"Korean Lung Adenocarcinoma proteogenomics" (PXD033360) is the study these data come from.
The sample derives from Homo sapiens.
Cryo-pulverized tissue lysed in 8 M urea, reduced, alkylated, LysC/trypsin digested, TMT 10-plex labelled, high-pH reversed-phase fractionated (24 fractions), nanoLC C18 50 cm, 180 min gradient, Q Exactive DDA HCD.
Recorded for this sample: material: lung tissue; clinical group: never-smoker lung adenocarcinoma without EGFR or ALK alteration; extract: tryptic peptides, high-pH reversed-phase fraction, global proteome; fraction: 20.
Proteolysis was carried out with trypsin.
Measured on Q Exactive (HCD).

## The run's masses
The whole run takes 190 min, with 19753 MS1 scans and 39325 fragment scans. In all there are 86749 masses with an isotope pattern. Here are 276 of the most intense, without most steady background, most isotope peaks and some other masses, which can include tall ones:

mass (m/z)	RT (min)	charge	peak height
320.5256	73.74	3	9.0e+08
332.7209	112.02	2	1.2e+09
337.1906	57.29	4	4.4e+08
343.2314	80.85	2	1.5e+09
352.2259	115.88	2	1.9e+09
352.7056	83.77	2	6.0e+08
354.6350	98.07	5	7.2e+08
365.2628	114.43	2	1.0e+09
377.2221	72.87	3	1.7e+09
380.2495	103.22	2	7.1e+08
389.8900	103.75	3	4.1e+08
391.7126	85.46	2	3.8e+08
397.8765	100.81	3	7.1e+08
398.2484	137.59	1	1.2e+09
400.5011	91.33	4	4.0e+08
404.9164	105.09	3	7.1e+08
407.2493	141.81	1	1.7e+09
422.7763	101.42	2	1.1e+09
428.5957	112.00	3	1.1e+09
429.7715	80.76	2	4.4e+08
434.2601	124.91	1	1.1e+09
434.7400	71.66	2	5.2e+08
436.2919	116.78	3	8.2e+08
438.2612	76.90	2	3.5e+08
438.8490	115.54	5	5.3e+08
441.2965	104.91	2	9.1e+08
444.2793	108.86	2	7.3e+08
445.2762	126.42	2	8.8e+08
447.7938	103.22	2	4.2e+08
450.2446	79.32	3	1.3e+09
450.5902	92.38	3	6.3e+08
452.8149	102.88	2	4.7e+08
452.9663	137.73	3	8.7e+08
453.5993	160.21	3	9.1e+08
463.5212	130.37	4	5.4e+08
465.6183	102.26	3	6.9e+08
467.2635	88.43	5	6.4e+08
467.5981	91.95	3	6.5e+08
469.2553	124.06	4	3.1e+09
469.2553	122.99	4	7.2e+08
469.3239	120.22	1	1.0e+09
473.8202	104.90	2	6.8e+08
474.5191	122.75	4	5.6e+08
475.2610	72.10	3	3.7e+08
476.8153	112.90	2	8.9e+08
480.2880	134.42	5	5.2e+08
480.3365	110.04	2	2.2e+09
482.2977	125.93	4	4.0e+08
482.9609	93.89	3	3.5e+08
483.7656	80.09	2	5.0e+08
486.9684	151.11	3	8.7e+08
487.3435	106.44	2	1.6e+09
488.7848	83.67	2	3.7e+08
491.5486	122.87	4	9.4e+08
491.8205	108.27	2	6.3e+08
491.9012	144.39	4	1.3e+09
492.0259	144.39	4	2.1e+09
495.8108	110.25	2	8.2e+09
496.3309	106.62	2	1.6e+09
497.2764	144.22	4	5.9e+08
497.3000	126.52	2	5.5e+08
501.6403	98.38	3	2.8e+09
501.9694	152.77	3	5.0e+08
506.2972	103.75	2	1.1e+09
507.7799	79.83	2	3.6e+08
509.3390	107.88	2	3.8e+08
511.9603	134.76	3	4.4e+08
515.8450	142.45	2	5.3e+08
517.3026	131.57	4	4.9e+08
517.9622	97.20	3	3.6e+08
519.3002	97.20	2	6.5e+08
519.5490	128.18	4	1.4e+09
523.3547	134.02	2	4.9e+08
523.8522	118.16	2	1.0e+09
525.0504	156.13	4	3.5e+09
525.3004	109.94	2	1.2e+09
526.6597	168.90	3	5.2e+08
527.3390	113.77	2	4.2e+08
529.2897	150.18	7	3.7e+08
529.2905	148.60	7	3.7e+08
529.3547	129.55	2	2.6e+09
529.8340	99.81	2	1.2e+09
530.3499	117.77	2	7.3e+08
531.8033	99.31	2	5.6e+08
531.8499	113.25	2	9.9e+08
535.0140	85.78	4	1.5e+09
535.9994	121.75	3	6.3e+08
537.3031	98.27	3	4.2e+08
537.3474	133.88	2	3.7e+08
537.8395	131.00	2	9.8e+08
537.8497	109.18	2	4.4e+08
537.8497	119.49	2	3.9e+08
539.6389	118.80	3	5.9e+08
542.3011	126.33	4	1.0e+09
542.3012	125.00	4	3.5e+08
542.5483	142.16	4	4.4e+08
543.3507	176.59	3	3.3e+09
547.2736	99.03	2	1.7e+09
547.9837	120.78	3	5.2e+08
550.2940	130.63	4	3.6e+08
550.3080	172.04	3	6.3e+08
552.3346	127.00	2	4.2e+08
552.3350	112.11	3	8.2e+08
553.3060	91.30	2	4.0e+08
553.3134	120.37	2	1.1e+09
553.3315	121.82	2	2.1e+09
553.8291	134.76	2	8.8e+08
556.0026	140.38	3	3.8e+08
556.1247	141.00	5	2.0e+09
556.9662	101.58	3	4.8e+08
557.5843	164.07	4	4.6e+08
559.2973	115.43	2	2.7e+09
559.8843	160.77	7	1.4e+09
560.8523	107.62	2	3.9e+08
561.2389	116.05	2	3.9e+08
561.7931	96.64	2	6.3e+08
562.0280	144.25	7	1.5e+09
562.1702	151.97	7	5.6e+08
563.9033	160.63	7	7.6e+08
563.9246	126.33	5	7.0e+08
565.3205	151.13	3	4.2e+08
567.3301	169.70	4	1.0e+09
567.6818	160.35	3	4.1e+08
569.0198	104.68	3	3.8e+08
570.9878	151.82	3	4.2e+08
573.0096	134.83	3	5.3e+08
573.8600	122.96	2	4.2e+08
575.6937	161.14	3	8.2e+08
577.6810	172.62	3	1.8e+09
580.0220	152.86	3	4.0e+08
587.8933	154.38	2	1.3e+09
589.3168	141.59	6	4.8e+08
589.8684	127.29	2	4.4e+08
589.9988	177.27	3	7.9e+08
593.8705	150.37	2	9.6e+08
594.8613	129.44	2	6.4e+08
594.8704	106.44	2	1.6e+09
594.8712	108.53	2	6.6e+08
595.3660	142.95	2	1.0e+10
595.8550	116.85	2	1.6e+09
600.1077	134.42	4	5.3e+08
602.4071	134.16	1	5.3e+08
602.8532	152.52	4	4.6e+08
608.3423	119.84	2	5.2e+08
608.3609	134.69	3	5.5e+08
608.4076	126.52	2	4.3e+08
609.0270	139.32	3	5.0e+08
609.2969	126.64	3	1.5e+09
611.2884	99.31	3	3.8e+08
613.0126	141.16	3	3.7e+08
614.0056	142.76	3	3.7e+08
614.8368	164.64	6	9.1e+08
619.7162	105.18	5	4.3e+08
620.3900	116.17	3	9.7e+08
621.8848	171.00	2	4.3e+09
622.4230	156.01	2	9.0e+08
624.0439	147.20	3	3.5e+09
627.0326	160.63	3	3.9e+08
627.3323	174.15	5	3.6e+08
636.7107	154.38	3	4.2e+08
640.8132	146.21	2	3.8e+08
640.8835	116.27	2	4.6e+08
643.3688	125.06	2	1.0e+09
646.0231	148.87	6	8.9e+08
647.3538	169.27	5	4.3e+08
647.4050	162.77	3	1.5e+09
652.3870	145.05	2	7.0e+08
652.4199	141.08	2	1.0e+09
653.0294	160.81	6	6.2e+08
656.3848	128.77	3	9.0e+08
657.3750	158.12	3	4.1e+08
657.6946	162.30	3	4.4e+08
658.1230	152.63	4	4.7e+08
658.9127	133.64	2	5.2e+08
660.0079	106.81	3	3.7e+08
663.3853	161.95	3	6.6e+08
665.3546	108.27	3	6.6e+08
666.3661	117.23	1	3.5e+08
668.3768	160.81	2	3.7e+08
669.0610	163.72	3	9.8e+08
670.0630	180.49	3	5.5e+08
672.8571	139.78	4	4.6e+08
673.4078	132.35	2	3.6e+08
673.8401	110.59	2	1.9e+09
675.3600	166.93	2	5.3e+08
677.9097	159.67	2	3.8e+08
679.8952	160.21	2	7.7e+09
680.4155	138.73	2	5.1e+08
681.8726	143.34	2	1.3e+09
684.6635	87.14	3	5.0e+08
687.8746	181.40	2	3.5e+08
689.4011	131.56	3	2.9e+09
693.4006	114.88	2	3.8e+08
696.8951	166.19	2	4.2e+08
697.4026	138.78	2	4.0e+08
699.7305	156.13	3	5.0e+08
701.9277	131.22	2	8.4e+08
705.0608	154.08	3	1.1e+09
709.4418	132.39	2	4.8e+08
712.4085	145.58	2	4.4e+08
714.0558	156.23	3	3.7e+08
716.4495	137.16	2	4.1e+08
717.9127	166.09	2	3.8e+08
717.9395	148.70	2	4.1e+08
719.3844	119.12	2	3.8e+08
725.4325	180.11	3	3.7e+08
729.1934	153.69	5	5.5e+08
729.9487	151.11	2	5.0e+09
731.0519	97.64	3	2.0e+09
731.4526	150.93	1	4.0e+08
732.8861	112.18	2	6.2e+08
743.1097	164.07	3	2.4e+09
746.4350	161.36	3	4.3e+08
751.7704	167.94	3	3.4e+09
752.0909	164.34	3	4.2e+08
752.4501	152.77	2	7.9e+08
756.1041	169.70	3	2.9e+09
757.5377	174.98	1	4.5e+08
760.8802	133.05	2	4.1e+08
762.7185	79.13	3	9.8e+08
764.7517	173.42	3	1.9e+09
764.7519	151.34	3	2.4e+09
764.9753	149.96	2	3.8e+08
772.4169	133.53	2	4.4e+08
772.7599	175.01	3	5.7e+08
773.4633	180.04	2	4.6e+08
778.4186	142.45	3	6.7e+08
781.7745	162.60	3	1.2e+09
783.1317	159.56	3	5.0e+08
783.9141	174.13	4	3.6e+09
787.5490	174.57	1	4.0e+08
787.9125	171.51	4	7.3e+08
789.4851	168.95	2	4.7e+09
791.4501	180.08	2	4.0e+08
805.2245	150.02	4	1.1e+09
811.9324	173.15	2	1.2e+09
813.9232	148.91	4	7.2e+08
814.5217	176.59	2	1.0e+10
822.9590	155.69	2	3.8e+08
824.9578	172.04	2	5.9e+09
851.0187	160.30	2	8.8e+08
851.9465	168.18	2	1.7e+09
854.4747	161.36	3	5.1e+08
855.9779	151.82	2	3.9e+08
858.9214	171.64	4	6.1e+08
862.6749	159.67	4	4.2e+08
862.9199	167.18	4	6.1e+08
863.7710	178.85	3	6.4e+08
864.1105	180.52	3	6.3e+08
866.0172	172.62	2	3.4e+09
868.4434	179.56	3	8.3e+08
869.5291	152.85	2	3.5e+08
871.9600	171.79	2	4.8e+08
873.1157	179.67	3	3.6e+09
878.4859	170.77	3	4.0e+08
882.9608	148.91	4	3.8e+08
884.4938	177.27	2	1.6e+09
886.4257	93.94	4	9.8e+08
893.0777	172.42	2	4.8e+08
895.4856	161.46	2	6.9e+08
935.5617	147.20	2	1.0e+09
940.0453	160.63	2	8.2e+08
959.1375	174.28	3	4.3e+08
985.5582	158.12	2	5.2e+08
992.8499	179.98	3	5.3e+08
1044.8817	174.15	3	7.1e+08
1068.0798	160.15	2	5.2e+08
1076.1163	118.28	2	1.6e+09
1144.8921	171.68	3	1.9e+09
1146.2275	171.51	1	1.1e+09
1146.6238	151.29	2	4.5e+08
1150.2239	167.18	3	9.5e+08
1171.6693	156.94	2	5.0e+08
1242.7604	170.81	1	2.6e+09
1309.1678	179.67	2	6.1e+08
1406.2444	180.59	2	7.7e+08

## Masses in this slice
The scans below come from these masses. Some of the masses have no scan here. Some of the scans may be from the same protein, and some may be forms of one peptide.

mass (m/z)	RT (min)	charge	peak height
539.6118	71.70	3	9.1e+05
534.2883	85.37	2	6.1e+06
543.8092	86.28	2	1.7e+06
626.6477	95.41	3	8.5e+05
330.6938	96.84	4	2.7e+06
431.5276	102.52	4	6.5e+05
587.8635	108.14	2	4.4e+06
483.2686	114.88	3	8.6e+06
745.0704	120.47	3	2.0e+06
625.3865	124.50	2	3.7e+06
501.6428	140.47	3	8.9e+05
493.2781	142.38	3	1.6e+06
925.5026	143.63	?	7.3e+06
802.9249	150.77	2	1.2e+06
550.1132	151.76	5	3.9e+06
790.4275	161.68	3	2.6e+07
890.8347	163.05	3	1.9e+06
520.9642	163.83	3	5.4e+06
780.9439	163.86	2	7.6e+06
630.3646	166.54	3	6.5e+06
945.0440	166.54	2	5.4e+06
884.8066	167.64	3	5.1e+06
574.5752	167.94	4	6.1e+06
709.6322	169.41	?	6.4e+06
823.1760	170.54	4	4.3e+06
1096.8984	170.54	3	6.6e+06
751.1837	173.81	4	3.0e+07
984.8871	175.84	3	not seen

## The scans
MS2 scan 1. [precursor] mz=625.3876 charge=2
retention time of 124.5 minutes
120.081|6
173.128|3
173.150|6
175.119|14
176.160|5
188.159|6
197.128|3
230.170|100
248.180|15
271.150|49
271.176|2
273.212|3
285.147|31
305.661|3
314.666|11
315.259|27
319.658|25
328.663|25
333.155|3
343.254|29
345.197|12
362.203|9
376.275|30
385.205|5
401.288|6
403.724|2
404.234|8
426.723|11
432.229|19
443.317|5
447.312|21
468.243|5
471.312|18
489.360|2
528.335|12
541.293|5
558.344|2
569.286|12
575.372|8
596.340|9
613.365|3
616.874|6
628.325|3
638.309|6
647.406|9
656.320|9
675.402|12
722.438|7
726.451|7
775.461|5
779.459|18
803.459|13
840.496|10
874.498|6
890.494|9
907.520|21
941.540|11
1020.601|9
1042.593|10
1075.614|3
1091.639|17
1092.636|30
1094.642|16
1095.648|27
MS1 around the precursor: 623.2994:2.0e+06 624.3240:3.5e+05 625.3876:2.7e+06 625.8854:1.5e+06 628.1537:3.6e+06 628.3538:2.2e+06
Best hit: [+229.1629]-IQGFQAK[+229.1629] (almost certain, 99%)
Source protein: Tripartite motif-containing protein 26 (TRIM26, Q12899)
Fragment ions:
376.275 → y1
447.312 → y2
575.372 → y3
722.438 → y4
779.459 → y5
907.520 → y6
343.254 → b1
471.312 → b2
528.335 → b3
675.402 → b4
803.459 → b5
874.498 → b6
558.344 → y3-NH3
890.494 → y6-NH3
315.259 → a1
443.317 → a2
647.406 → a4
775.461 → a5
616.874 → precursor-NH3 2+
333.155 → internal-QGF
120.081 → imm(F)
230.170 → tag ion

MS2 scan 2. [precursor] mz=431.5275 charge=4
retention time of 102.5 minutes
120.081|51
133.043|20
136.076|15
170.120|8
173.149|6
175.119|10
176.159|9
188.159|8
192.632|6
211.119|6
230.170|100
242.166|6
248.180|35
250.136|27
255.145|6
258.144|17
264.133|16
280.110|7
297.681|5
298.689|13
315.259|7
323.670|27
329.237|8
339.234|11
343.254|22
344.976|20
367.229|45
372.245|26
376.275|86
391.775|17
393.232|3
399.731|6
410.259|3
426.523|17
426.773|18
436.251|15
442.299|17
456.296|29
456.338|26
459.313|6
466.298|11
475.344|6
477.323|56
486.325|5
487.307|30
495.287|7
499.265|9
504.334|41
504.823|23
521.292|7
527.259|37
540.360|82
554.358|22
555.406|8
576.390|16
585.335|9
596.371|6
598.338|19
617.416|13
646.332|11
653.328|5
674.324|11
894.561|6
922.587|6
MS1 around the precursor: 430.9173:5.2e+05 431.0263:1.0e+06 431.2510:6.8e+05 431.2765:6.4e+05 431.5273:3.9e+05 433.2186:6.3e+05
Best hit: [+229.1629]-LIVAREPVHTK[+229.1629] at M+2 (almost certain, 99%)
Source protein: InaD-like protein (PATJ, Q8NI35)
Fragment ions:
376.275 → y1
477.323 → y2
343.254 → b1
456.338 → b2
555.406 → b3
391.775 → b5 2+
456.296 → b6 2+
504.823 → b7 2+
554.358 → b8 2+
459.313 → y2-H2O
596.371 → y3-H2O
298.689 → y3-H2O 2+
894.561 → b6-NH3
315.259 → a1
426.523 → precursor-H2O 4+
426.773 → precursor-NH3 4+
230.170 → tag ion

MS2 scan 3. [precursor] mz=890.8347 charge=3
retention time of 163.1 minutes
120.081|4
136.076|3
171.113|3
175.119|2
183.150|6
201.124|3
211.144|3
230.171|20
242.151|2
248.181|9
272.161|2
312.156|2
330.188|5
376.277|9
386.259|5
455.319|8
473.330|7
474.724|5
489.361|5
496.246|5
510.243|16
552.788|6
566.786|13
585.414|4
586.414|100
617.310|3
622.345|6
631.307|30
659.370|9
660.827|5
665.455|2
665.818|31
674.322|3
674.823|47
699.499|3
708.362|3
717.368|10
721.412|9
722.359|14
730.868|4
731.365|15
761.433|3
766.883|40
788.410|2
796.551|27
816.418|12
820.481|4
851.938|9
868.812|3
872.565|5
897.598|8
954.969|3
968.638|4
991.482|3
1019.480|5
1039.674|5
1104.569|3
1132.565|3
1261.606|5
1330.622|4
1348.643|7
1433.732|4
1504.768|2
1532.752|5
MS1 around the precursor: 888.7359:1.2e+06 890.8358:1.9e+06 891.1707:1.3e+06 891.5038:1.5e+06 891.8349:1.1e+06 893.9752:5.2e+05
Best hit: [+229.1629]-RGTDEC[+57.0215]AIESIAVAATPIPK[+229.1629]L (almost certain, 99%)
Source protein: Dipeptidyl peptidase 1 (CTSC, P53634)
Fragment ions:
489.361 → y2
586.414 → y3
699.499 → y4
796.551 → y5
897.598 → y6
968.638 → y7
1039.674 → y8
659.370 → b4
330.188 → b4 2+
788.410 → b5
474.724 → b6 2+
1019.480 → b7
510.243 → b7 2+
1132.565 → b8
566.786 → b8 2+
1261.606 → b9
631.307 → b9 2+
1348.643 → b10
674.823 → b10 2+
731.365 → b11 2+
1532.752 → b12
766.883 → b12 2+
816.418 → b13 2+
851.938 → b14 2+
1330.622 → b10-H2O
665.818 → b10-H2O 2+
722.359 → b11-H2O 2+
991.482 → a7
1104.569 → a8
1504.768 → a12
171.113 → internal-AV
183.150 → internal-PI-CO
201.124 → internal-SI
211.144 → internal-PI
242.151 → internal-AVA
272.161 → internal-SIA
455.319 → internal-PK[+229.1629]
665.455 → internal-PIPK[+229.1629]
230.171 → tag ion

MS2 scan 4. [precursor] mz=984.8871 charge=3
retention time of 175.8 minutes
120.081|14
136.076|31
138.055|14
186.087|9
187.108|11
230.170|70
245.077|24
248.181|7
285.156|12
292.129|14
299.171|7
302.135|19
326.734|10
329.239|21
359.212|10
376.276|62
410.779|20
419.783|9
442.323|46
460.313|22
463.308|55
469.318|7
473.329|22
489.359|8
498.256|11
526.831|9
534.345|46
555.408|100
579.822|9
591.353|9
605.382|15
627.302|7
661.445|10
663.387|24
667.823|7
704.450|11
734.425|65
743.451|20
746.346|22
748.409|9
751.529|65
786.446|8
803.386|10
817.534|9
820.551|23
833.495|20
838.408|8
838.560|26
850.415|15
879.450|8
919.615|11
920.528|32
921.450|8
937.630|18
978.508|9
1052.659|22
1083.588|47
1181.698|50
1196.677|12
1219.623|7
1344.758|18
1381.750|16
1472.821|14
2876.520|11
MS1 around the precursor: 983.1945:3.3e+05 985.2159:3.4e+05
Best hit: [+229.1629]-VILPVSVDEYQVGQLYSVAEASK[+229.1629] (almost certain, 99%)
Source protein: Phosphatidylinositol transfer protein alpha isoform (PITPNA, Q00169)
Fragment ions:
376.276 → y1
463.308 → y2
534.345 → y3
663.387 → y4
734.425 → y5
833.495 → y6
920.528 → y7
1083.588 → y8
1196.677 → y9
1381.750 → y11
329.239 → b1
442.323 → b2
555.408 → b3
751.529 → b5
838.560 → b6
937.630 → b7
1052.659 → b8
1181.698 → b9
1344.758 → b10
1472.821 → b11
820.551 → b6-H2O
919.615 → b7-H2O
186.087 → internal-GQ
187.108 → internal-VS
245.077 → internal-DE
285.156 → internal-QVG
292.129 → internal-YQ
299.171 → internal-GQL
302.135 → internal-SVD
498.256 → internal-PVSVD
627.302 → internal-PVSVDE
136.076 → imm(Y)
230.170 → tag ion

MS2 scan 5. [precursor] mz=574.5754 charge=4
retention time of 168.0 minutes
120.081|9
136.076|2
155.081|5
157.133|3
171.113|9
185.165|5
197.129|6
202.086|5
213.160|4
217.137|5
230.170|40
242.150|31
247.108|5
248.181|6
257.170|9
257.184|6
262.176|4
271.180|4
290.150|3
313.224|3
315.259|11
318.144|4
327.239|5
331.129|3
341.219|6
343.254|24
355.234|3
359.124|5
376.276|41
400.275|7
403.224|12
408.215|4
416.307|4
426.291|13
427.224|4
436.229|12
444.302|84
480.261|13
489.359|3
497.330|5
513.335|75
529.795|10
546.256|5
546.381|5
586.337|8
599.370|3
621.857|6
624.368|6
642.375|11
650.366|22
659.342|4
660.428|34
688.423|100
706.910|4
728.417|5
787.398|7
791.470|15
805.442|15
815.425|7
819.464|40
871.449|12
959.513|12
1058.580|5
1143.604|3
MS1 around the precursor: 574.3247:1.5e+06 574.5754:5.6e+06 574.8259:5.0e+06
Best hit: [+229.1629]-LTPFMLGALVAM[+15.9949]YEHK[+229.1629] (highly likely, 90%)
Source protein: Glucose-6-phosphate isomerase (GPI, P06744)
Fragment ions:
376.276 → y1
513.335 → y2
257.170 → y2 2+
642.375 → y3
805.442 → y4
403.224 → y4 2+
343.254 → b1
444.302 → b2
688.423 → b4
819.464 → b5
624.368 → y3-H2O
959.513 → y6-CH4SO
1058.580 → y7-CH4SO
426.291 → b2-H2O
315.259 → a1
416.307 → a2
660.428 → a4
791.470 → a5
171.113 → internal-LG
185.165 → internal-LV-CO
213.160 → internal-LV
242.150 → internal-LGA
341.219 → internal-GALV
355.234 → internal-LGAL
120.081 → imm(F)
136.076 → imm(Y)
230.170 → tag ion

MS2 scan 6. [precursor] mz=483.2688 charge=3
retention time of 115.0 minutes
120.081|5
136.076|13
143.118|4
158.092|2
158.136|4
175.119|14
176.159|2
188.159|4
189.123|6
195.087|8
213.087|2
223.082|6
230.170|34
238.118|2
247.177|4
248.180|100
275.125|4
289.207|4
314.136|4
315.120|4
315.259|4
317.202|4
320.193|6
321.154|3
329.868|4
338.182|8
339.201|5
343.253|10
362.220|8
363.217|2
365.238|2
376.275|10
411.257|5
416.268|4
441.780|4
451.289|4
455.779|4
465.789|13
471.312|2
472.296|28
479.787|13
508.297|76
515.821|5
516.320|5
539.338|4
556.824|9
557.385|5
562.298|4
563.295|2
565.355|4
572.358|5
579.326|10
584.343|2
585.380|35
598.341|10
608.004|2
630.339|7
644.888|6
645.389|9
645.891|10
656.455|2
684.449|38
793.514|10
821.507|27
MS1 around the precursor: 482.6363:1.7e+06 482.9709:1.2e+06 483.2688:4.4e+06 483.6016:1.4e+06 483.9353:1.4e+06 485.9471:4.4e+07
Best hit: [+229.1629]-LELVHHGPM[+15.9949]AV (almost certain, 98%)
Source protein: Dipeptidyl peptidase 1 (CTSC, P53634)
Fragment ions:
189.123 → y2
343.253 → b1
472.296 → b2
585.380 → b3
684.449 → b4
821.507 → b5
411.257 → b5 2+
479.787 → b6 2+
508.297 → b7 2+
556.824 → b8 2+
630.339 → b9 2+
563.295 → y6-CH4SO
315.259 → a1
557.385 → a3
656.455 → a4
793.514 → a5
195.087 → internal-HG
275.125 → internal-HH
230.170 → tag ion

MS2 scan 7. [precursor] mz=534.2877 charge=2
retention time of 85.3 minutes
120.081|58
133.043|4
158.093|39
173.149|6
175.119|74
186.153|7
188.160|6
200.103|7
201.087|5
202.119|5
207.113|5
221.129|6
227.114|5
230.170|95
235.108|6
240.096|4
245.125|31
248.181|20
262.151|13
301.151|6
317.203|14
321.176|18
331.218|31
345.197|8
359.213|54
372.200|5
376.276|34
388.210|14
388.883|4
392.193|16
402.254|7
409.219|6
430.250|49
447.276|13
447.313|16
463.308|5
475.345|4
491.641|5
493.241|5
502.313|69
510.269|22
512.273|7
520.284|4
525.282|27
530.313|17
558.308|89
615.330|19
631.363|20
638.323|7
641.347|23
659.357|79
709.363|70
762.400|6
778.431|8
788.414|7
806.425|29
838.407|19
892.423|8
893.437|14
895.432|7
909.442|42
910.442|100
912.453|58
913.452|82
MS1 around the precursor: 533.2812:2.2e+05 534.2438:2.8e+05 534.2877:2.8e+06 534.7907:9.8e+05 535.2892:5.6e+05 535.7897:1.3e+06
Best hit: [+229.1629]-EAQTFSR (almost certain, 99%)
Source protein: Tyrosine-protein kinase BAZ1B (BAZ1B, Q9UIG0)
Fragment ions:
175.119 → y1
262.151 → y2
409.219 → y3
510.269 → y4
638.323 → y5
709.363 → y6
359.213 → b1
430.250 → b2
558.308 → b3
659.357 → b4
806.425 → b5
158.093 → y1-NH3
245.125 → y2-NH3
392.193 → y3-NH3
493.241 → y4-NH3
641.347 → b4-H2O
788.414 → b5-H2O
331.218 → a1
402.254 → a2
530.313 → a3
631.363 → a4
778.431 → a5
525.282 → precursor-H2O 2+
200.103 → internal-AQ
207.113 → internal-FS-CO
235.108 → internal-FS
301.151 → internal-AQT
120.081 → imm(F)
230.170 → tag ion

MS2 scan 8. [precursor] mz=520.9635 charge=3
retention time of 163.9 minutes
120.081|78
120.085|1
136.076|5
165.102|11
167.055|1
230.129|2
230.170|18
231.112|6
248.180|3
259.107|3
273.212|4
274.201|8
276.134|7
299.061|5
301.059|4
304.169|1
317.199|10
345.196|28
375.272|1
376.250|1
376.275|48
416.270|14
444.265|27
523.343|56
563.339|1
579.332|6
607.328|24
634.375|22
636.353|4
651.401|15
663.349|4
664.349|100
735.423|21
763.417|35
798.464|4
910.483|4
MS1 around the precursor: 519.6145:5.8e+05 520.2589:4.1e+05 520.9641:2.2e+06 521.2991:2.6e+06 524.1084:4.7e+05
Best hit: [+229.1629]-DVYGVFQFK[+229.1629] (almost certain, 99%)
Source protein: Dolichyl-diphosphooligosaccharide--protein glycosyltransferase 48 kDa subunit (DDOST, P39656)
Fragment ions:
376.275 → y1
523.343 → y2
651.401 → y3
798.464 → y4
345.196 → b1
444.265 → b2
607.328 → b3
664.349 → b4
763.417 → b5
910.483 → b6
634.375 → y3-NH3
317.199 → a1
416.270 → a2
579.332 → a3
636.353 → a4
735.423 → a5
276.134 → internal-FQ
120.081 → imm(F)
136.076 → imm(Y)
230.170 → tag ion

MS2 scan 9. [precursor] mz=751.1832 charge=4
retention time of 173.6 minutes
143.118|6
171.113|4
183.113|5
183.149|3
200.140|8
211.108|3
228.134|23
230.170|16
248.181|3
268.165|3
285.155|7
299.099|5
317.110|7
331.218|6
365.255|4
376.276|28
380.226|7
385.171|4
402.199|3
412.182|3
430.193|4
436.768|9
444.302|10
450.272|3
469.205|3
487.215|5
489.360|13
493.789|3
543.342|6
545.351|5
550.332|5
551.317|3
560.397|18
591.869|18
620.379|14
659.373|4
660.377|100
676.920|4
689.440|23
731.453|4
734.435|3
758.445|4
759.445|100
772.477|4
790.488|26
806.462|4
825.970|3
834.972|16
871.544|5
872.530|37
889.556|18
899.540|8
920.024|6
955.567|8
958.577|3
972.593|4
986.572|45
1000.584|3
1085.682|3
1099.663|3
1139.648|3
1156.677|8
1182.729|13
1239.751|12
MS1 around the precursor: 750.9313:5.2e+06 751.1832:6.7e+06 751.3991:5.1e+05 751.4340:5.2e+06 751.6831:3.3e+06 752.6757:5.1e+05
Best hit: [+229.1629]-TITDVINIGIGGSDLGPLM[+15.9949]VTEALK[+229.1629] (more likely than not, 70%) / [+229.1629]-TITDVINIGIGGSDLGP[+15.9949]LMVTEALK[+229.1629] (less likely, 20%)
Source protein: Glucose-6-phosphate isomerase (GPI, P06744)
Fragment ions for the first candidate:
376.276 → y1
489.360 → y2
560.397 → y3
689.440 → y4
790.488 → y5
889.556 → y6
331.218 → b1
444.302 → b2
545.351 → b3
660.377 → b4
759.445 → b5
872.530 → b6
986.572 → b7
1099.663 → b8
1156.677 → b9
772.477 → y5-H2O
871.544 → y6-H2O
436.768 → y6-NH3 2+
972.593 → y7-CH4SO
1085.682 → y8-CH4SO
1182.729 → y9-CH4SO
1239.751 → y10-CH4SO
1139.648 → b9-NH3
731.453 → a5
958.577 → a7
143.118 → internal-IG-CO
171.113 → internal-IG
200.140 → internal-IN-CO
228.134 → internal-IN
268.165 → internal-LGP
285.155 → internal-NIG
317.110 → internal-GGSD
230.170 → tag ion

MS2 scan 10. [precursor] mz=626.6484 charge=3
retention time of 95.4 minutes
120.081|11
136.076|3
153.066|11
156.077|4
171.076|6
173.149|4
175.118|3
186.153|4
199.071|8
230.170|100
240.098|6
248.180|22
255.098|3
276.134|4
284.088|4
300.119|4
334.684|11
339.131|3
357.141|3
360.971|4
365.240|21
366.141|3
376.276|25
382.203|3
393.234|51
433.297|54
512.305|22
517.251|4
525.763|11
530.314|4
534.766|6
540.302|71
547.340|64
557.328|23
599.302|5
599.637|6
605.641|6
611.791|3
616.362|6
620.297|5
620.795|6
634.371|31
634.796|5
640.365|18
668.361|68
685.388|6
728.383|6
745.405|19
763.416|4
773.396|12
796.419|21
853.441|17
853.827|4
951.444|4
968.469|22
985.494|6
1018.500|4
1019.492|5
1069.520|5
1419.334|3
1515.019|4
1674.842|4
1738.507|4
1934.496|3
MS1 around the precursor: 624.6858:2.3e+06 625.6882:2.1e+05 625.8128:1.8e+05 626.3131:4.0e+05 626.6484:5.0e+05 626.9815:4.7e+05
Best hit: [+229.1629]-YFQQGDM[+15.9949]ESNGK[+229.1629] (highly likely, 90%)
Source protein: Glucose-6-phosphate isomerase (GPI, P06744)
Fragment ions:
376.276 → y1
433.297 → y2
547.340 → y3
634.371 → y4
763.416 → y5
393.234 → b1
540.302 → b2
668.361 → b3
796.419 → b4
853.441 → b5
968.469 → b6
530.314 → y3-NH3
616.362 → y4-H2O
745.405 → y5-H2O
1018.500 → y8-CH4SO
951.444 → b6-NH3
365.240 → a1
512.305 → a2
640.365 → a3
276.134 → internal-FQ
120.081 → imm(F)
136.076 → imm(Y)
230.170 → tag ion

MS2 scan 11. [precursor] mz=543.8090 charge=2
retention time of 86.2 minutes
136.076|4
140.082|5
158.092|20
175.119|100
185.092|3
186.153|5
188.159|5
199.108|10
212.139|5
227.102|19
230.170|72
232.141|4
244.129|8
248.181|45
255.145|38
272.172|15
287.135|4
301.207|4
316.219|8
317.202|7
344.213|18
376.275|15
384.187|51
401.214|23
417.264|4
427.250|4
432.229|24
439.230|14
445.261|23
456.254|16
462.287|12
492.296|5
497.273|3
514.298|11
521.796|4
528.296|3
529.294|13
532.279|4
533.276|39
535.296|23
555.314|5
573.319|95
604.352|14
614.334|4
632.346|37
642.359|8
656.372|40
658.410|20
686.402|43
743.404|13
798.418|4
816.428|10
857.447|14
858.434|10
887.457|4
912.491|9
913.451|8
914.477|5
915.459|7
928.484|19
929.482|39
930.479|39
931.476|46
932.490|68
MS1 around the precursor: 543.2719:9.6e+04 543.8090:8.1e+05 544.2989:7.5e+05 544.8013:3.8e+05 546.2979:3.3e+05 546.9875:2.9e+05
Best hit: [+229.1629]-NTQLPER (almost certain, 98%)
Source protein: Serine-protein kinase ATM (ATM, Q13315)
Fragment ions:
175.119 → y1
401.214 → y3
514.298 → y4
642.359 → y5
743.404 → y6
344.213 → b1
445.261 → b2
573.319 → b3
686.402 → b4
912.491 → b6
158.092 → y1-NH3
287.135 → y2-NH3
384.187 → y3-NH3
497.273 → y4-NH3
427.250 → b2-H2O
555.314 → b3-H2O
316.219 → a1
417.264 → a2
658.410 → a4
535.296 → precursor-NH3 2+
230.170 → tag ion

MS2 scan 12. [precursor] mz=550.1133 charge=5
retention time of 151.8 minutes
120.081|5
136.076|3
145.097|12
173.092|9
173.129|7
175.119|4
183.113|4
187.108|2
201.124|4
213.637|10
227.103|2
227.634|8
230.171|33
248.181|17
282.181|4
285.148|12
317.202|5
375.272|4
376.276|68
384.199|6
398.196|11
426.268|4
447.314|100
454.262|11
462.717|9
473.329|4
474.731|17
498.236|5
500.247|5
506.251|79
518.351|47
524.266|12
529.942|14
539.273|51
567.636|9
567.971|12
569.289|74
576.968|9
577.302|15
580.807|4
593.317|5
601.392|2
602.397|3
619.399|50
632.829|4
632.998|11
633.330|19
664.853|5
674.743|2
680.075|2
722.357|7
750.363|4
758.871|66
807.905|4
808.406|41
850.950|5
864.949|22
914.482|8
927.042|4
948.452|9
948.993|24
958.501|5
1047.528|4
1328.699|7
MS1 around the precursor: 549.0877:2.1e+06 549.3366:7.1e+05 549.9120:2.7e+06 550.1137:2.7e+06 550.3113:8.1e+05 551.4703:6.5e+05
Best hit: [+229.1629]-SHDPEEAIRHDVIVSIVTAAK[+229.1629] at M+1 (almost certain, 99%)
Source protein: Sister chromatid cohesion protein PDS5 homolog B (PDS5B, Q9NTI5)
Fragment ions:
376.276 → y1
447.314 → y2
518.351 → y3
619.399 → y4
317.202 → b1
454.262 → b2
227.634 → b2 2+
569.289 → b3
285.148 → b3 2+
398.196 → b5 2+
462.717 → b6 2+
498.236 → b7 2+
632.829 → b9 2+
758.871 → b11 2+
506.251 → b11 3+
808.406 → b12 2+
539.273 → b12 3+
864.949 → b13 2+
576.968 → b13 3+
914.482 → b14 2+
601.392 → y4-H2O
750.363 → b11-NH3 2+
948.993 → b15-H2O 2+
426.268 → a2
145.097 → internal-TA-CO
173.092 → internal-TA
173.129 → internal-SI-CO
183.113 → internal-SI-H2O
187.108 → internal-VS
201.124 → internal-SI
227.103 → internal-PE
230.171 → tag ion
577.302 → b13 3+ isotope
602.397 → y4-H2O isotope
633.330 → b9 2+ isotope

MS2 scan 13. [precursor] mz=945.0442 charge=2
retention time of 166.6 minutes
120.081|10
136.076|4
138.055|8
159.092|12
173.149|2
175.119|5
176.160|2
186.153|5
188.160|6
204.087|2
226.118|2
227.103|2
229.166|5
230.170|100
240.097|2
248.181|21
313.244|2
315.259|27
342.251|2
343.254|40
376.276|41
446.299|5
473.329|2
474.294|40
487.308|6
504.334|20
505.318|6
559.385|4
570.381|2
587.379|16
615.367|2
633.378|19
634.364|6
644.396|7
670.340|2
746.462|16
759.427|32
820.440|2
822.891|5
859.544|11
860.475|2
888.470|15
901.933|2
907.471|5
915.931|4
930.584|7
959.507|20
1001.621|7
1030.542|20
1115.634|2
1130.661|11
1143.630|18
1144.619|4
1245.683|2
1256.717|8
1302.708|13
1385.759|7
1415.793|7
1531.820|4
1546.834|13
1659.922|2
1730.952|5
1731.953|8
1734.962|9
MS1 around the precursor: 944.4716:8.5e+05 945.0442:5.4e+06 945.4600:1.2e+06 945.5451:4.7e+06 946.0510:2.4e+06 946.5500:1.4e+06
Best hit: [+229.1629]-IMLGDEAALLEQK[+229.1629] (almost certain, 99%)
Source protein: Nuclear pore complex protein Nup85 (NUP85, Q9BW27)
Fragment ions:
376.276 → y1
504.334 → y2
633.378 → y3
746.462 → y4
859.544 → y5
930.584 → y6
1001.621 → y7
1130.661 → y8
1245.683 → y9
1302.708 → y10
1415.793 → y11
1546.834 → y12
343.254 → b1
474.294 → b2
587.379 → b3
644.396 → b4
759.427 → b5
888.470 → b6
959.507 → b7
1030.542 → b8
1143.630 → b9
1256.717 → b10
1385.759 → b11
487.308 → y2-NH3
615.367 → y3-H2O
315.259 → a1
446.299 → a2
559.385 → a3
860.475 → a6
1115.634 → a9
230.170 → tag ion

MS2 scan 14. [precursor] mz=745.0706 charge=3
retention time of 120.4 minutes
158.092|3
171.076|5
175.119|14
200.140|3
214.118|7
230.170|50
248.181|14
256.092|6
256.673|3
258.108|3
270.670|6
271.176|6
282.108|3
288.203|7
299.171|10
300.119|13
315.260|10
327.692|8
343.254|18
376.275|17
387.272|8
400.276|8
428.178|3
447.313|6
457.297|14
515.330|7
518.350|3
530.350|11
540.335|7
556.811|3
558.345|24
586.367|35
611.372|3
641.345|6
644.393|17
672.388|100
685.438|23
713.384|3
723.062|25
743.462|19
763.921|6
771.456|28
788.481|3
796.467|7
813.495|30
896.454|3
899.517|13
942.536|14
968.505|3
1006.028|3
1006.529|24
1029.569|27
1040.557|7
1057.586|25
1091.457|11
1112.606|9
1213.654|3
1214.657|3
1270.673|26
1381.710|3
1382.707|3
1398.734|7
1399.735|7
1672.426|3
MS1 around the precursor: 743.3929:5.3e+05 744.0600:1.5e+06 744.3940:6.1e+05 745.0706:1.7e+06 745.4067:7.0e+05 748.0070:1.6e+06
Best hit: [+229.1629]-IGGTNVQGM[+15.9949]TSEQVAQVLR (highly likely, 90%)
Source protein: InaD-like protein (PATJ, Q8NI35)
Fragment ions:
175.119 → y1
288.203 → y2
387.272 → y3
515.330 → y4
586.367 → y5
685.438 → y6
813.495 → y7
942.536 → y8
1029.569 → y9
343.254 → b1
400.276 → b2
457.297 → b3
558.345 → b4
672.388 → b5
771.456 → b6
899.517 → b7
158.092 → y1-NH3
271.176 → y2-NH3
796.467 → y7-NH3
1112.606 → y10-H2O
556.811 → y10-H2O 2+
1213.654 → y11-CH4SO
1270.673 → y12-CH4SO
1398.734 → y13-CH4SO
540.335 → b4-H2O
315.260 → a1
530.350 → a4
644.393 → a5
743.462 → a6
214.118 → internal-NV
258.108 → internal-EQ
299.171 → internal-QVA
230.170 → tag ion
1214.657 → y11-CH4SO isotope
1399.735 → y13-CH4SO isotope

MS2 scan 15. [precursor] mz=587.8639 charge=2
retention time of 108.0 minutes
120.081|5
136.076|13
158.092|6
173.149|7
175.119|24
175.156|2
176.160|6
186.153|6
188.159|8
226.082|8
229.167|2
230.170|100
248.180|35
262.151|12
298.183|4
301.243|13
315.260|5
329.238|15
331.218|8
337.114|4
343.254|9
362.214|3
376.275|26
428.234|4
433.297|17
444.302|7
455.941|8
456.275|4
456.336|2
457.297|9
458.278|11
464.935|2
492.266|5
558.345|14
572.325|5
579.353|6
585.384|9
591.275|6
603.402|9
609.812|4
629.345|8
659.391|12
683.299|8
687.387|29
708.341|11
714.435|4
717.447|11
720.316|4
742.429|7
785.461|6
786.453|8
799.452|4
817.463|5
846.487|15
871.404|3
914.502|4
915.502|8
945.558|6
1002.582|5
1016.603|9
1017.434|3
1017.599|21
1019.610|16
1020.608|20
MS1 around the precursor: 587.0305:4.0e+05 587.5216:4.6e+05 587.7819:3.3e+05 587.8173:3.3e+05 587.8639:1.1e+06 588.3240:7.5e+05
Best hit: [+229.1629]-VENGLGK[+229.1629] (almost certain, 99%)
Source protein: Tyrosine-protein kinase BAZ1B (BAZ1B, Q9UIG0)
Fragment ions:
376.275 → y1
433.297 → y2
603.402 → y4
717.447 → y5
846.487 → y6
329.238 → b1
458.278 → b2
572.325 → b3
629.345 → b4
742.429 → b5
799.452 → b6
301.243 → a1
714.435 → a5
579.353 → precursor-NH3 2+
230.170 → tag ion
Probable second peptide in the scan: [+229.1629]-IIEAEESR/2 at m/z 588.33, with y1 175.119, y2 262.151, b2 456.336, b3 585.384, y5 591.275, y6 720.316, b5 785.461, b6 914.502

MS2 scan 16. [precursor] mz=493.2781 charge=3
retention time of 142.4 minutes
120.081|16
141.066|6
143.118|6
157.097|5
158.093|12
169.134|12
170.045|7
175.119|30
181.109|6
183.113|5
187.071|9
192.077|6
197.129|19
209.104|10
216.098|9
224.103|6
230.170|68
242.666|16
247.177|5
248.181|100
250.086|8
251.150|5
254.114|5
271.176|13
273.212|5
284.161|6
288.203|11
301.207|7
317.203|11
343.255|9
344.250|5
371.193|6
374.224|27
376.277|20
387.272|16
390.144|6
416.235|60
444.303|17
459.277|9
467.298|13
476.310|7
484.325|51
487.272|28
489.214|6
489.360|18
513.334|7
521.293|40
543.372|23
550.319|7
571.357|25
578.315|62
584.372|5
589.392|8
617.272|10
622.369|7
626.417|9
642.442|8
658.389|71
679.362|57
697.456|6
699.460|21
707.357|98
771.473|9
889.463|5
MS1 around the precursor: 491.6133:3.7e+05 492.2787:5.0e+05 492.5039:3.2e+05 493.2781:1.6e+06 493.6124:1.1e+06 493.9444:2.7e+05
Best hit: [+229.1629]-SGFGEISSPVIR (almost certain, 99%)
Source protein: Nuclear pore complex protein Nup107 (NUP107, P57740)
Fragment ions:
175.119 → y1
288.203 → y2
387.272 → y3
484.325 → y4
242.666 → y4 2+
571.357 → y5
658.389 → y6
771.473 → y7
317.203 → b1
374.224 → b2
521.293 → b3
578.315 → b4
707.357 → b5
158.093 → y1-NH3
271.176 → y2-NH3
467.298 → y4-NH3
889.463 → b7-H2O
550.319 → a4
679.362 → a5
487.272 → precursor-H2O 3+
169.134 → internal-PV-CO
187.071 → internal-GE
197.129 → internal-PV
284.161 → internal-SPV
371.193 → internal-SSPV
120.081 → imm(F)
230.170 → tag ion

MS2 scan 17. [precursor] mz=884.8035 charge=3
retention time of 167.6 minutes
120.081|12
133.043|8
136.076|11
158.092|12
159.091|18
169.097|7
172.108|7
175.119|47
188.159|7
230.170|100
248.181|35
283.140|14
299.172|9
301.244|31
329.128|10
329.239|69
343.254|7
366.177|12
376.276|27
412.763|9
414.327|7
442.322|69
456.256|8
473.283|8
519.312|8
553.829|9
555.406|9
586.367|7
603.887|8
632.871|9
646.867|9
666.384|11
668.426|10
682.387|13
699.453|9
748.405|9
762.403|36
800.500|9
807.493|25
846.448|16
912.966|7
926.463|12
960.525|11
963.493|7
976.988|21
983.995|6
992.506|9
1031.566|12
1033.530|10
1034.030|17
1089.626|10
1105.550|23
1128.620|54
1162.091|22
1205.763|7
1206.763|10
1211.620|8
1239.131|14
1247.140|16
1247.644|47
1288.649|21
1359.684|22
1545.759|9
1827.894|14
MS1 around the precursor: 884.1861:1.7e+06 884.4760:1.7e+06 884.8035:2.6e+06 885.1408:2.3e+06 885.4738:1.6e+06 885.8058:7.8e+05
Best hit: [+229.1629]-VLPERPGQWAC[+57.0215]PAC[+57.0215]TLLNALR at M+1 (highly likely, 90%)
Source protein: Calpain-15 (CAPN15, O75808)
Fragment ions:
175.119 → y1
473.283 → y4
586.367 → y5
699.453 → y6
800.500 → y7
960.525 → y8
1031.566 → y9
1128.620 → y10
1288.649 → y11
1359.684 → y12
1545.759 → y13
1827.894 → y16
992.506 → y17 2+
1105.550 → y19 2+
1162.091 → y20 2+
329.239 → b1
442.322 → b2
412.763 → b5 2+
553.829 → b8 2+
646.867 → b9 2+
682.387 → b10 2+
762.403 → b11 2+
846.448 → b13 2+
926.463 → b14 2+
976.988 → b15 2+
1033.530 → b16 2+
158.092 → y1-NH3
456.256 → y4-NH3
983.995 → y17-NH3 2+
807.493 → b5-NH3
1089.626 → b8-NH3
301.244 → a1
414.327 → a2
169.097 → internal-PA
283.140 → internal-PGQ
299.172 → internal-LNA
329.128 → internal-AC[+57.0215]P
133.043 → imm(C(cam))
159.091 → imm(W)
230.170 → tag ion
1034.030 → b16 2+ isotope

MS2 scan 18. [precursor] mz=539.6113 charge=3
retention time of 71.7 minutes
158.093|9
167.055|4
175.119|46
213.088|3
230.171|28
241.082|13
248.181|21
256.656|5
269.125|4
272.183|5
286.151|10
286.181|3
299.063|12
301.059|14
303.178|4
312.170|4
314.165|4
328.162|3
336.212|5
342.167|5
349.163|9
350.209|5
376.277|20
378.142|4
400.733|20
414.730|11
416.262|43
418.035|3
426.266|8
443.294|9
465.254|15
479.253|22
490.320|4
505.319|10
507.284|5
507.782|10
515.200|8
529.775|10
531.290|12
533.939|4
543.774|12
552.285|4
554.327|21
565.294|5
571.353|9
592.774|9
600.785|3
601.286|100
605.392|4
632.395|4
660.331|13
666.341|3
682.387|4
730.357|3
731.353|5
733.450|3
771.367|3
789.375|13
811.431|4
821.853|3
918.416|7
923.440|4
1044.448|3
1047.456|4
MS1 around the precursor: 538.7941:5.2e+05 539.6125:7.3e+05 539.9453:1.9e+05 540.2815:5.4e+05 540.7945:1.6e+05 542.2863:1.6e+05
Best hit: [+229.1629]-RGQQEEEDLQR (almost certain, 99%)
Source protein: Ankyrin repeat domain-containing protein 13D (ANKRD13D, Q6ZTN6)
Fragment ions:
175.119 → y1
303.178 → y2
416.262 → y3
531.290 → y4
660.331 → y5
789.375 → y6
918.416 → y7
443.294 → b2
571.353 → b3
286.181 → b3 2+
350.209 → b4 2+
414.730 → b5 2+
479.253 → b6 2+
543.774 → b7 2+
601.286 → b8 2+
158.093 → y1-NH3
286.151 → y2-NH3
771.367 → y6-H2O
426.266 → b2-NH3
554.327 → b3-NH3
682.387 → b4-NH3
811.431 → b5-NH3
592.774 → b8-NH3 2+
533.939 → precursor-NH3 3+
230.171 → tag ion

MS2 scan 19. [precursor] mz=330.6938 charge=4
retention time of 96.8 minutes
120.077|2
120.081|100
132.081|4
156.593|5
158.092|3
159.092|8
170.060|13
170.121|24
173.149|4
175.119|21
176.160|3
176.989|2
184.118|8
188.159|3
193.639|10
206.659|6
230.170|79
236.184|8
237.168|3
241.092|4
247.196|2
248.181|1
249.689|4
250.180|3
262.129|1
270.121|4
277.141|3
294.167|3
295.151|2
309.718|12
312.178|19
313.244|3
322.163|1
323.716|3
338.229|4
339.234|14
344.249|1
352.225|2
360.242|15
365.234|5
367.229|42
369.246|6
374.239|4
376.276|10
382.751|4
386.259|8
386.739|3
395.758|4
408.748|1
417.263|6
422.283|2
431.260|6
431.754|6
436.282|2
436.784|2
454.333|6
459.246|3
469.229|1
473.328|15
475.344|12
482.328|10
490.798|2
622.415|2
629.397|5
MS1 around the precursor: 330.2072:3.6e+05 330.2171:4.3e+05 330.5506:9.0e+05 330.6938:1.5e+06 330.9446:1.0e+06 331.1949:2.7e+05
Best hit: [+229.1629]-RLFTNFHR (about even, 60%) / [+229.1629]-RIFTNFHR (less likely, 35%)
Source protein: Phosphatidylinositol transfer protein alpha isoform (PITPNA, Q00169) (or a close relative)
Fragment ions for the first candidate:
175.119 → y1
312.178 → y2
156.593 → y2 2+
459.246 → y3
193.639 → b1 2+
250.180 → b2 2+
323.716 → b3 2+
374.239 → b4 2+
431.260 → b5 2+
158.092 → y1-NH3
294.167 → y2-H2O
295.151 → y2-NH3
482.328 → b2-NH3
629.397 → b3-NH3
365.234 → b4-H2O 2+
120.081 → imm(F)
230.170 → tag ion

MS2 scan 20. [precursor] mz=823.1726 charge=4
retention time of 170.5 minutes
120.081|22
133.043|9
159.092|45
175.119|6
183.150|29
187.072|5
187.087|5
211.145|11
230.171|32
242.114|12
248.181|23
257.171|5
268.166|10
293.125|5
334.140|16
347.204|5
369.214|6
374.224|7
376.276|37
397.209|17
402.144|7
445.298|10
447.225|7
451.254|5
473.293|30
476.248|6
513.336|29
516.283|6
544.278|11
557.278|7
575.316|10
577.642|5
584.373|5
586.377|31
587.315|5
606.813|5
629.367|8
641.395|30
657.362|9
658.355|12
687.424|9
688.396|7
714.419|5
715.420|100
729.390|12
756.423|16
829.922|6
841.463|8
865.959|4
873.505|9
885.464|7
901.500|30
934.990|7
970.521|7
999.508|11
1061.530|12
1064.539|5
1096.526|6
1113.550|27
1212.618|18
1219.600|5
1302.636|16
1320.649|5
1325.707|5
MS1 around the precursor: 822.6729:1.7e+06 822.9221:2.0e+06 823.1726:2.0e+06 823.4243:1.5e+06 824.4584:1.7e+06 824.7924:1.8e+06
Best hit: [+229.1629]-SGVLEWC[+57.0215]TGTVPIGEFLVNNEDGAHK[+229.1629] at M+2 (almost certain, 99%)
Source protein: Serine-protein kinase ATM (ATM, Q13315)
Fragment ions:
376.276 → y1
513.336 → y2
257.171 → y2 2+
584.373 → y3
641.395 → y4
756.423 → y5
885.464 → y6
999.508 → y7
1113.550 → y8
557.278 → y8 2+
1212.618 → y9
606.813 → y9 2+
1325.707 → y10
829.922 → y13 2+
934.990 → y15 2+
374.224 → b2
473.293 → b3
586.377 → b4
715.420 → b5
901.500 → b6
1061.530 → b7
1219.600 → b9
1320.649 → b10
1096.526 → y8-NH3
1302.636 → b10-H2O
445.298 → a3
687.424 → a5
873.505 → a6
183.150 → internal-PI-CO
187.072 → internal-GE
211.145 → internal-PI
268.166 → internal-PIG
334.140 → internal-GEF
397.209 → internal-PIGE
447.225 → internal-IGEF
544.278 → internal-PIGEF
657.362 → internal-PIGEFL
120.081 → imm(F)
133.043 → imm(C(cam))
159.092 → imm(W)
230.171 → tag ion

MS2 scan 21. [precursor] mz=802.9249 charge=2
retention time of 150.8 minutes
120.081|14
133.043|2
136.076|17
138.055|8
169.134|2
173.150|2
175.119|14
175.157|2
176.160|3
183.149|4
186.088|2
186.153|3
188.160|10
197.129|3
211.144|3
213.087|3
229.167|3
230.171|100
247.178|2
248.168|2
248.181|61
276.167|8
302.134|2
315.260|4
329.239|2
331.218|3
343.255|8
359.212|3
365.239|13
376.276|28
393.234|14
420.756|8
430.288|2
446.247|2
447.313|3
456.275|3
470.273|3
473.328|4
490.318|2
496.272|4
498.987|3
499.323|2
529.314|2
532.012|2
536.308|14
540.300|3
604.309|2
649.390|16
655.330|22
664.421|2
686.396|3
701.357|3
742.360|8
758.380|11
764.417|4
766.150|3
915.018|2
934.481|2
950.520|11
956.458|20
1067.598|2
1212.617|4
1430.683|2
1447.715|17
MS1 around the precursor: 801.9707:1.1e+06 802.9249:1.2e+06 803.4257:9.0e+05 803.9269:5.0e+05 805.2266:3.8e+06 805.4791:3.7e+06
Best hit: [+229.1629]-YFDSVDIC[+57.0215]K[+229.1629] (almost certain, 99%)
Source protein: Calpain-15 (CAPN15, O75808)
Fragment ions:
376.276 → y1
536.308 → y2
649.390 → y3
764.417 → y4
950.520 → y6
1212.617 → y8
393.234 → b1
540.300 → b2
655.330 → b3
742.360 → b4
956.458 → b6
365.239 → a1
302.134 → internal-DSV
120.081 → imm(F)
133.043 → imm(C(cam))
136.076 → imm(Y)
230.171 → tag ion

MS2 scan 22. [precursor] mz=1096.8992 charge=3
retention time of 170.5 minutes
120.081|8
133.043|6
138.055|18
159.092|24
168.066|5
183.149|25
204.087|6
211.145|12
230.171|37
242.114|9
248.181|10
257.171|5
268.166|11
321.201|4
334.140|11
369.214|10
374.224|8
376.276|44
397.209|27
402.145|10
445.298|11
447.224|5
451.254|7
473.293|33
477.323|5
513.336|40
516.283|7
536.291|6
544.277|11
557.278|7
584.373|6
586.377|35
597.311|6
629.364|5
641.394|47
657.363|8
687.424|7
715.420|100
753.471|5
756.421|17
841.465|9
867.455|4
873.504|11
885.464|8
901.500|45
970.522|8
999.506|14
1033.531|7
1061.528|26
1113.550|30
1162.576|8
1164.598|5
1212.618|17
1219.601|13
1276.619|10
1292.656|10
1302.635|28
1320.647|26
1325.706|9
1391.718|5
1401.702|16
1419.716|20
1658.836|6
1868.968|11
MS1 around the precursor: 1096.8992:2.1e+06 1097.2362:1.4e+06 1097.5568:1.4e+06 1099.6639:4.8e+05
Best hit: [+229.1629]-SGVLEWC[+57.0215]TGTVPIGEFLVNNEDGAHK[+229.1629] at M+1 (almost certain, 99%)
Source protein: Serine-protein kinase ATM (ATM, Q13315)
Fragment ions:
376.276 → y1
513.336 → y2
257.171 → y2 2+
584.373 → y3
641.394 → y4
321.201 → y4 2+
756.421 → y5
885.464 → y6
999.506 → y7
1113.550 → y8
557.278 → y8 2+
1212.618 → y9
1325.706 → y10
1658.836 → y13
1868.968 → y15
374.224 → b2
473.293 → b3
586.377 → b4
715.420 → b5
901.500 → b6
1061.528 → b7
1162.576 → b8
1219.601 → b9
1320.647 → b10
1419.716 → b11
867.455 → y6-H2O
1302.635 → b10-H2O
1401.702 → b11-H2O
445.298 → a3
687.424 → a5
873.504 → a6
1033.531 → a7
1292.656 → a10
1391.718 → a11
183.149 → internal-PI-CO
211.145 → internal-PI
268.166 → internal-PIG
334.140 → internal-GEF
397.209 → internal-PIGE
447.224 → internal-IGEF
544.277 → internal-PIGEF
657.363 → internal-PIGEFL
120.081 → imm(F)
133.043 → imm(C(cam))
159.092 → imm(W)
230.171 → tag ion

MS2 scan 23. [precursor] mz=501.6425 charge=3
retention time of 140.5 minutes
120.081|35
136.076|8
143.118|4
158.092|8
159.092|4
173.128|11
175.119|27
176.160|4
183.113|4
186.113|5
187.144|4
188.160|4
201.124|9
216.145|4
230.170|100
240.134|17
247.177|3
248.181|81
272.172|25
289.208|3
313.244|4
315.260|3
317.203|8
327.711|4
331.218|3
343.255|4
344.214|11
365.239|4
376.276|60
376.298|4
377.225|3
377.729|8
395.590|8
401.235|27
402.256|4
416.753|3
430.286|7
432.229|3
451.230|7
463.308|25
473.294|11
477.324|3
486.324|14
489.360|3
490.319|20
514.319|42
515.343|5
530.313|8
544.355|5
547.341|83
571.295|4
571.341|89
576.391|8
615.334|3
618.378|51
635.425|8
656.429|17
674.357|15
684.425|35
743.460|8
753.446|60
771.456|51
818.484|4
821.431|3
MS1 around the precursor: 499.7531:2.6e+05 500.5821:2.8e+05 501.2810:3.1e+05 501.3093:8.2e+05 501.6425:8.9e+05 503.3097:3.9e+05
Best hit: [+229.1629]-NGLGLSLAGNK[+229.1629] at M+1 (almost certain, 99%)
Source protein: InaD-like protein (PATJ, Q8NI35)
Fragment ions:
376.276 → y1
490.319 → y2
547.341 → y3
618.378 → y4
344.214 → b1
401.235 → b2
514.319 → b3
571.341 → b4
684.425 → b5
771.456 → b6
473.294 → y2-NH3
530.313 → y3-NH3
753.446 → b6-H2O
486.324 → a3
656.429 → a5
743.460 → a6
173.128 → internal-LS-CO
183.113 → internal-LS-H2O
201.124 → internal-LS
230.170 → tag ion

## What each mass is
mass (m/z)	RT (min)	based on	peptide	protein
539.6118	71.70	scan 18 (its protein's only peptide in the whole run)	[+229.1629]-RGQQEEEDLQR	ANKRD13D (rests on one peptide)
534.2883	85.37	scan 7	[+229.1629]-EAQTFSR	BAZ1B
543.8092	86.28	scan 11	[+229.1629]-NTQLPER	ATM
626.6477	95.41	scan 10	[+229.1629]-YFQQGDM[+15.9949]ESNGK[+229.1629]	GPI
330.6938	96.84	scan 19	[+229.1629]-RLFTNFHR (I or L uncertain)	PITPNA (or a close relative)
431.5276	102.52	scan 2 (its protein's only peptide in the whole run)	[+229.1629]-LIVAREPVHTK[+229.1629] at M+2	PATJ (rests on one peptide)
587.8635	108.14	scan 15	[+229.1629]-VENGLGK[+229.1629]	BAZ1B
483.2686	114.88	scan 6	[+229.1629]-LELVHHGPM[+15.9949]AV	CTSC
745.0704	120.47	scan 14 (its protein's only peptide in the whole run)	[+229.1629]-IGGTNVQGM[+15.9949]TSEQVAQVLR	PATJ (rests on one peptide)
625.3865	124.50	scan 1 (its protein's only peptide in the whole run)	[+229.1629]-IQGFQAK[+229.1629]	TRIM26 (rests on one peptide)
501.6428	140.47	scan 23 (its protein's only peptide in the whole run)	[+229.1629]-NGLGLSLAGNK[+229.1629] at M+1	PATJ (rests on one peptide)
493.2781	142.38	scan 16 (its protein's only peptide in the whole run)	[+229.1629]-SGFGEISSPVIR	NUP107 (rests on one peptide)
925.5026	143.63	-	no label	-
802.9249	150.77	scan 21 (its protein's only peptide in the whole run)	[+229.1629]-YFDSVDIC[+57.0215]K[+229.1629]	CAPN15 (rests on one peptide)
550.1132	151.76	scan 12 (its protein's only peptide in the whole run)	[+229.1629]-SHDPEEAIRHDVIVSIVTAAK[+229.1629] at M+1	PDS5B (rests on one peptide)
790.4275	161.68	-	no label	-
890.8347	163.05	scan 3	[+229.1629]-RGTDEC[+57.0215]AIESIAVAATPIPK[+229.1629]L	CTSC
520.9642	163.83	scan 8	[+229.1629]-DVYGVFQFK[+229.1629]	DDOST
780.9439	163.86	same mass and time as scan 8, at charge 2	[+229.1629]-DVYGVFQFK[+229.1629]	DDOST
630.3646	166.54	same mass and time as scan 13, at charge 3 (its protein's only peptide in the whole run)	[+229.1629]-IMLGDEAALLEQK[+229.1629]	NUP85 (rests on one peptide)
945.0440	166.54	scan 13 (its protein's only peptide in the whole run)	[+229.1629]-IMLGDEAALLEQK[+229.1629]	NUP85 (rests on one peptide)
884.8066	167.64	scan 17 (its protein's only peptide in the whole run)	[+229.1629]-VLPERPGQWAC[+57.0215]PAC[+57.0215]TLLNALR at M+1	CAPN15 (rests on one peptide)
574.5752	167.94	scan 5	[+229.1629]-LTPFMLGALVAM[+15.9949]YEHK[+229.1629]	GPI
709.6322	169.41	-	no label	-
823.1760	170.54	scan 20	[+229.1629]-SGVLEWC[+57.0215]TGTVPIGEFLVNNEDGAHK[+229.1629] at M+2	ATM
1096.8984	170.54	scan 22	[+229.1629]-SGVLEWC[+57.0215]TGTVPIGEFLVNNEDGAHK[+229.1629] at M+1	ATM
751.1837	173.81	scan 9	[+229.1629]-TITDVINIGIGGSDLGPLM[+15.9949]VTEALK[+229.1629] (site uncertain)	GPI
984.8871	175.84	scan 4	[+229.1629]-VILPVSVDEYQVGQLYSVAEASK[+229.1629]	PITPNA

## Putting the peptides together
- Scans 2, 14 and 23: 3 peptides of InaD-like protein (PATJ, Q8NI35). These scans cover residues 215-225, 296-314 and 1247-1257 of its 1801 residues.
- Scans 3 and 6: 2 peptides of Dipeptidyl peptidase 1 (CTSC, P53634). These scans cover residues 362-372 and 443-463 of its 463 residues.
- Scans 4 and 19: 2 peptides of Phosphatidylinositol transfer protein alpha isoform (PITPNA, Q00169). These scans cover residues 9-31 and 219-226 of its 270 residues. 1 of the peptides could also come from a close relative.
- Scans 5, 9 and 10: 3 peptides of Glucose-6-phosphate isomerase (GPI, P06744). These scans cover residues 148-172, 351-362 and 482-497 of its 558 residues.
- Scans 7 and 15: 2 peptides of Tyrosine-protein kinase BAZ1B (BAZ1B, Q9UIG0). These scans cover residues 811-817 and 1158-1164 of its 1483 residues.
- Scans 11, 20 and 22: 2 peptides of Serine-protein kinase ATM (ATM, Q13315). These scans cover residues 2267-2273 and 2764-2789 of its 3056 residues.
- Scans 17 and 21: 2 peptides of Calpain-15 (CAPN15, O75808). These scans cover residues 408-428 and 783-791 of its 1086 residues.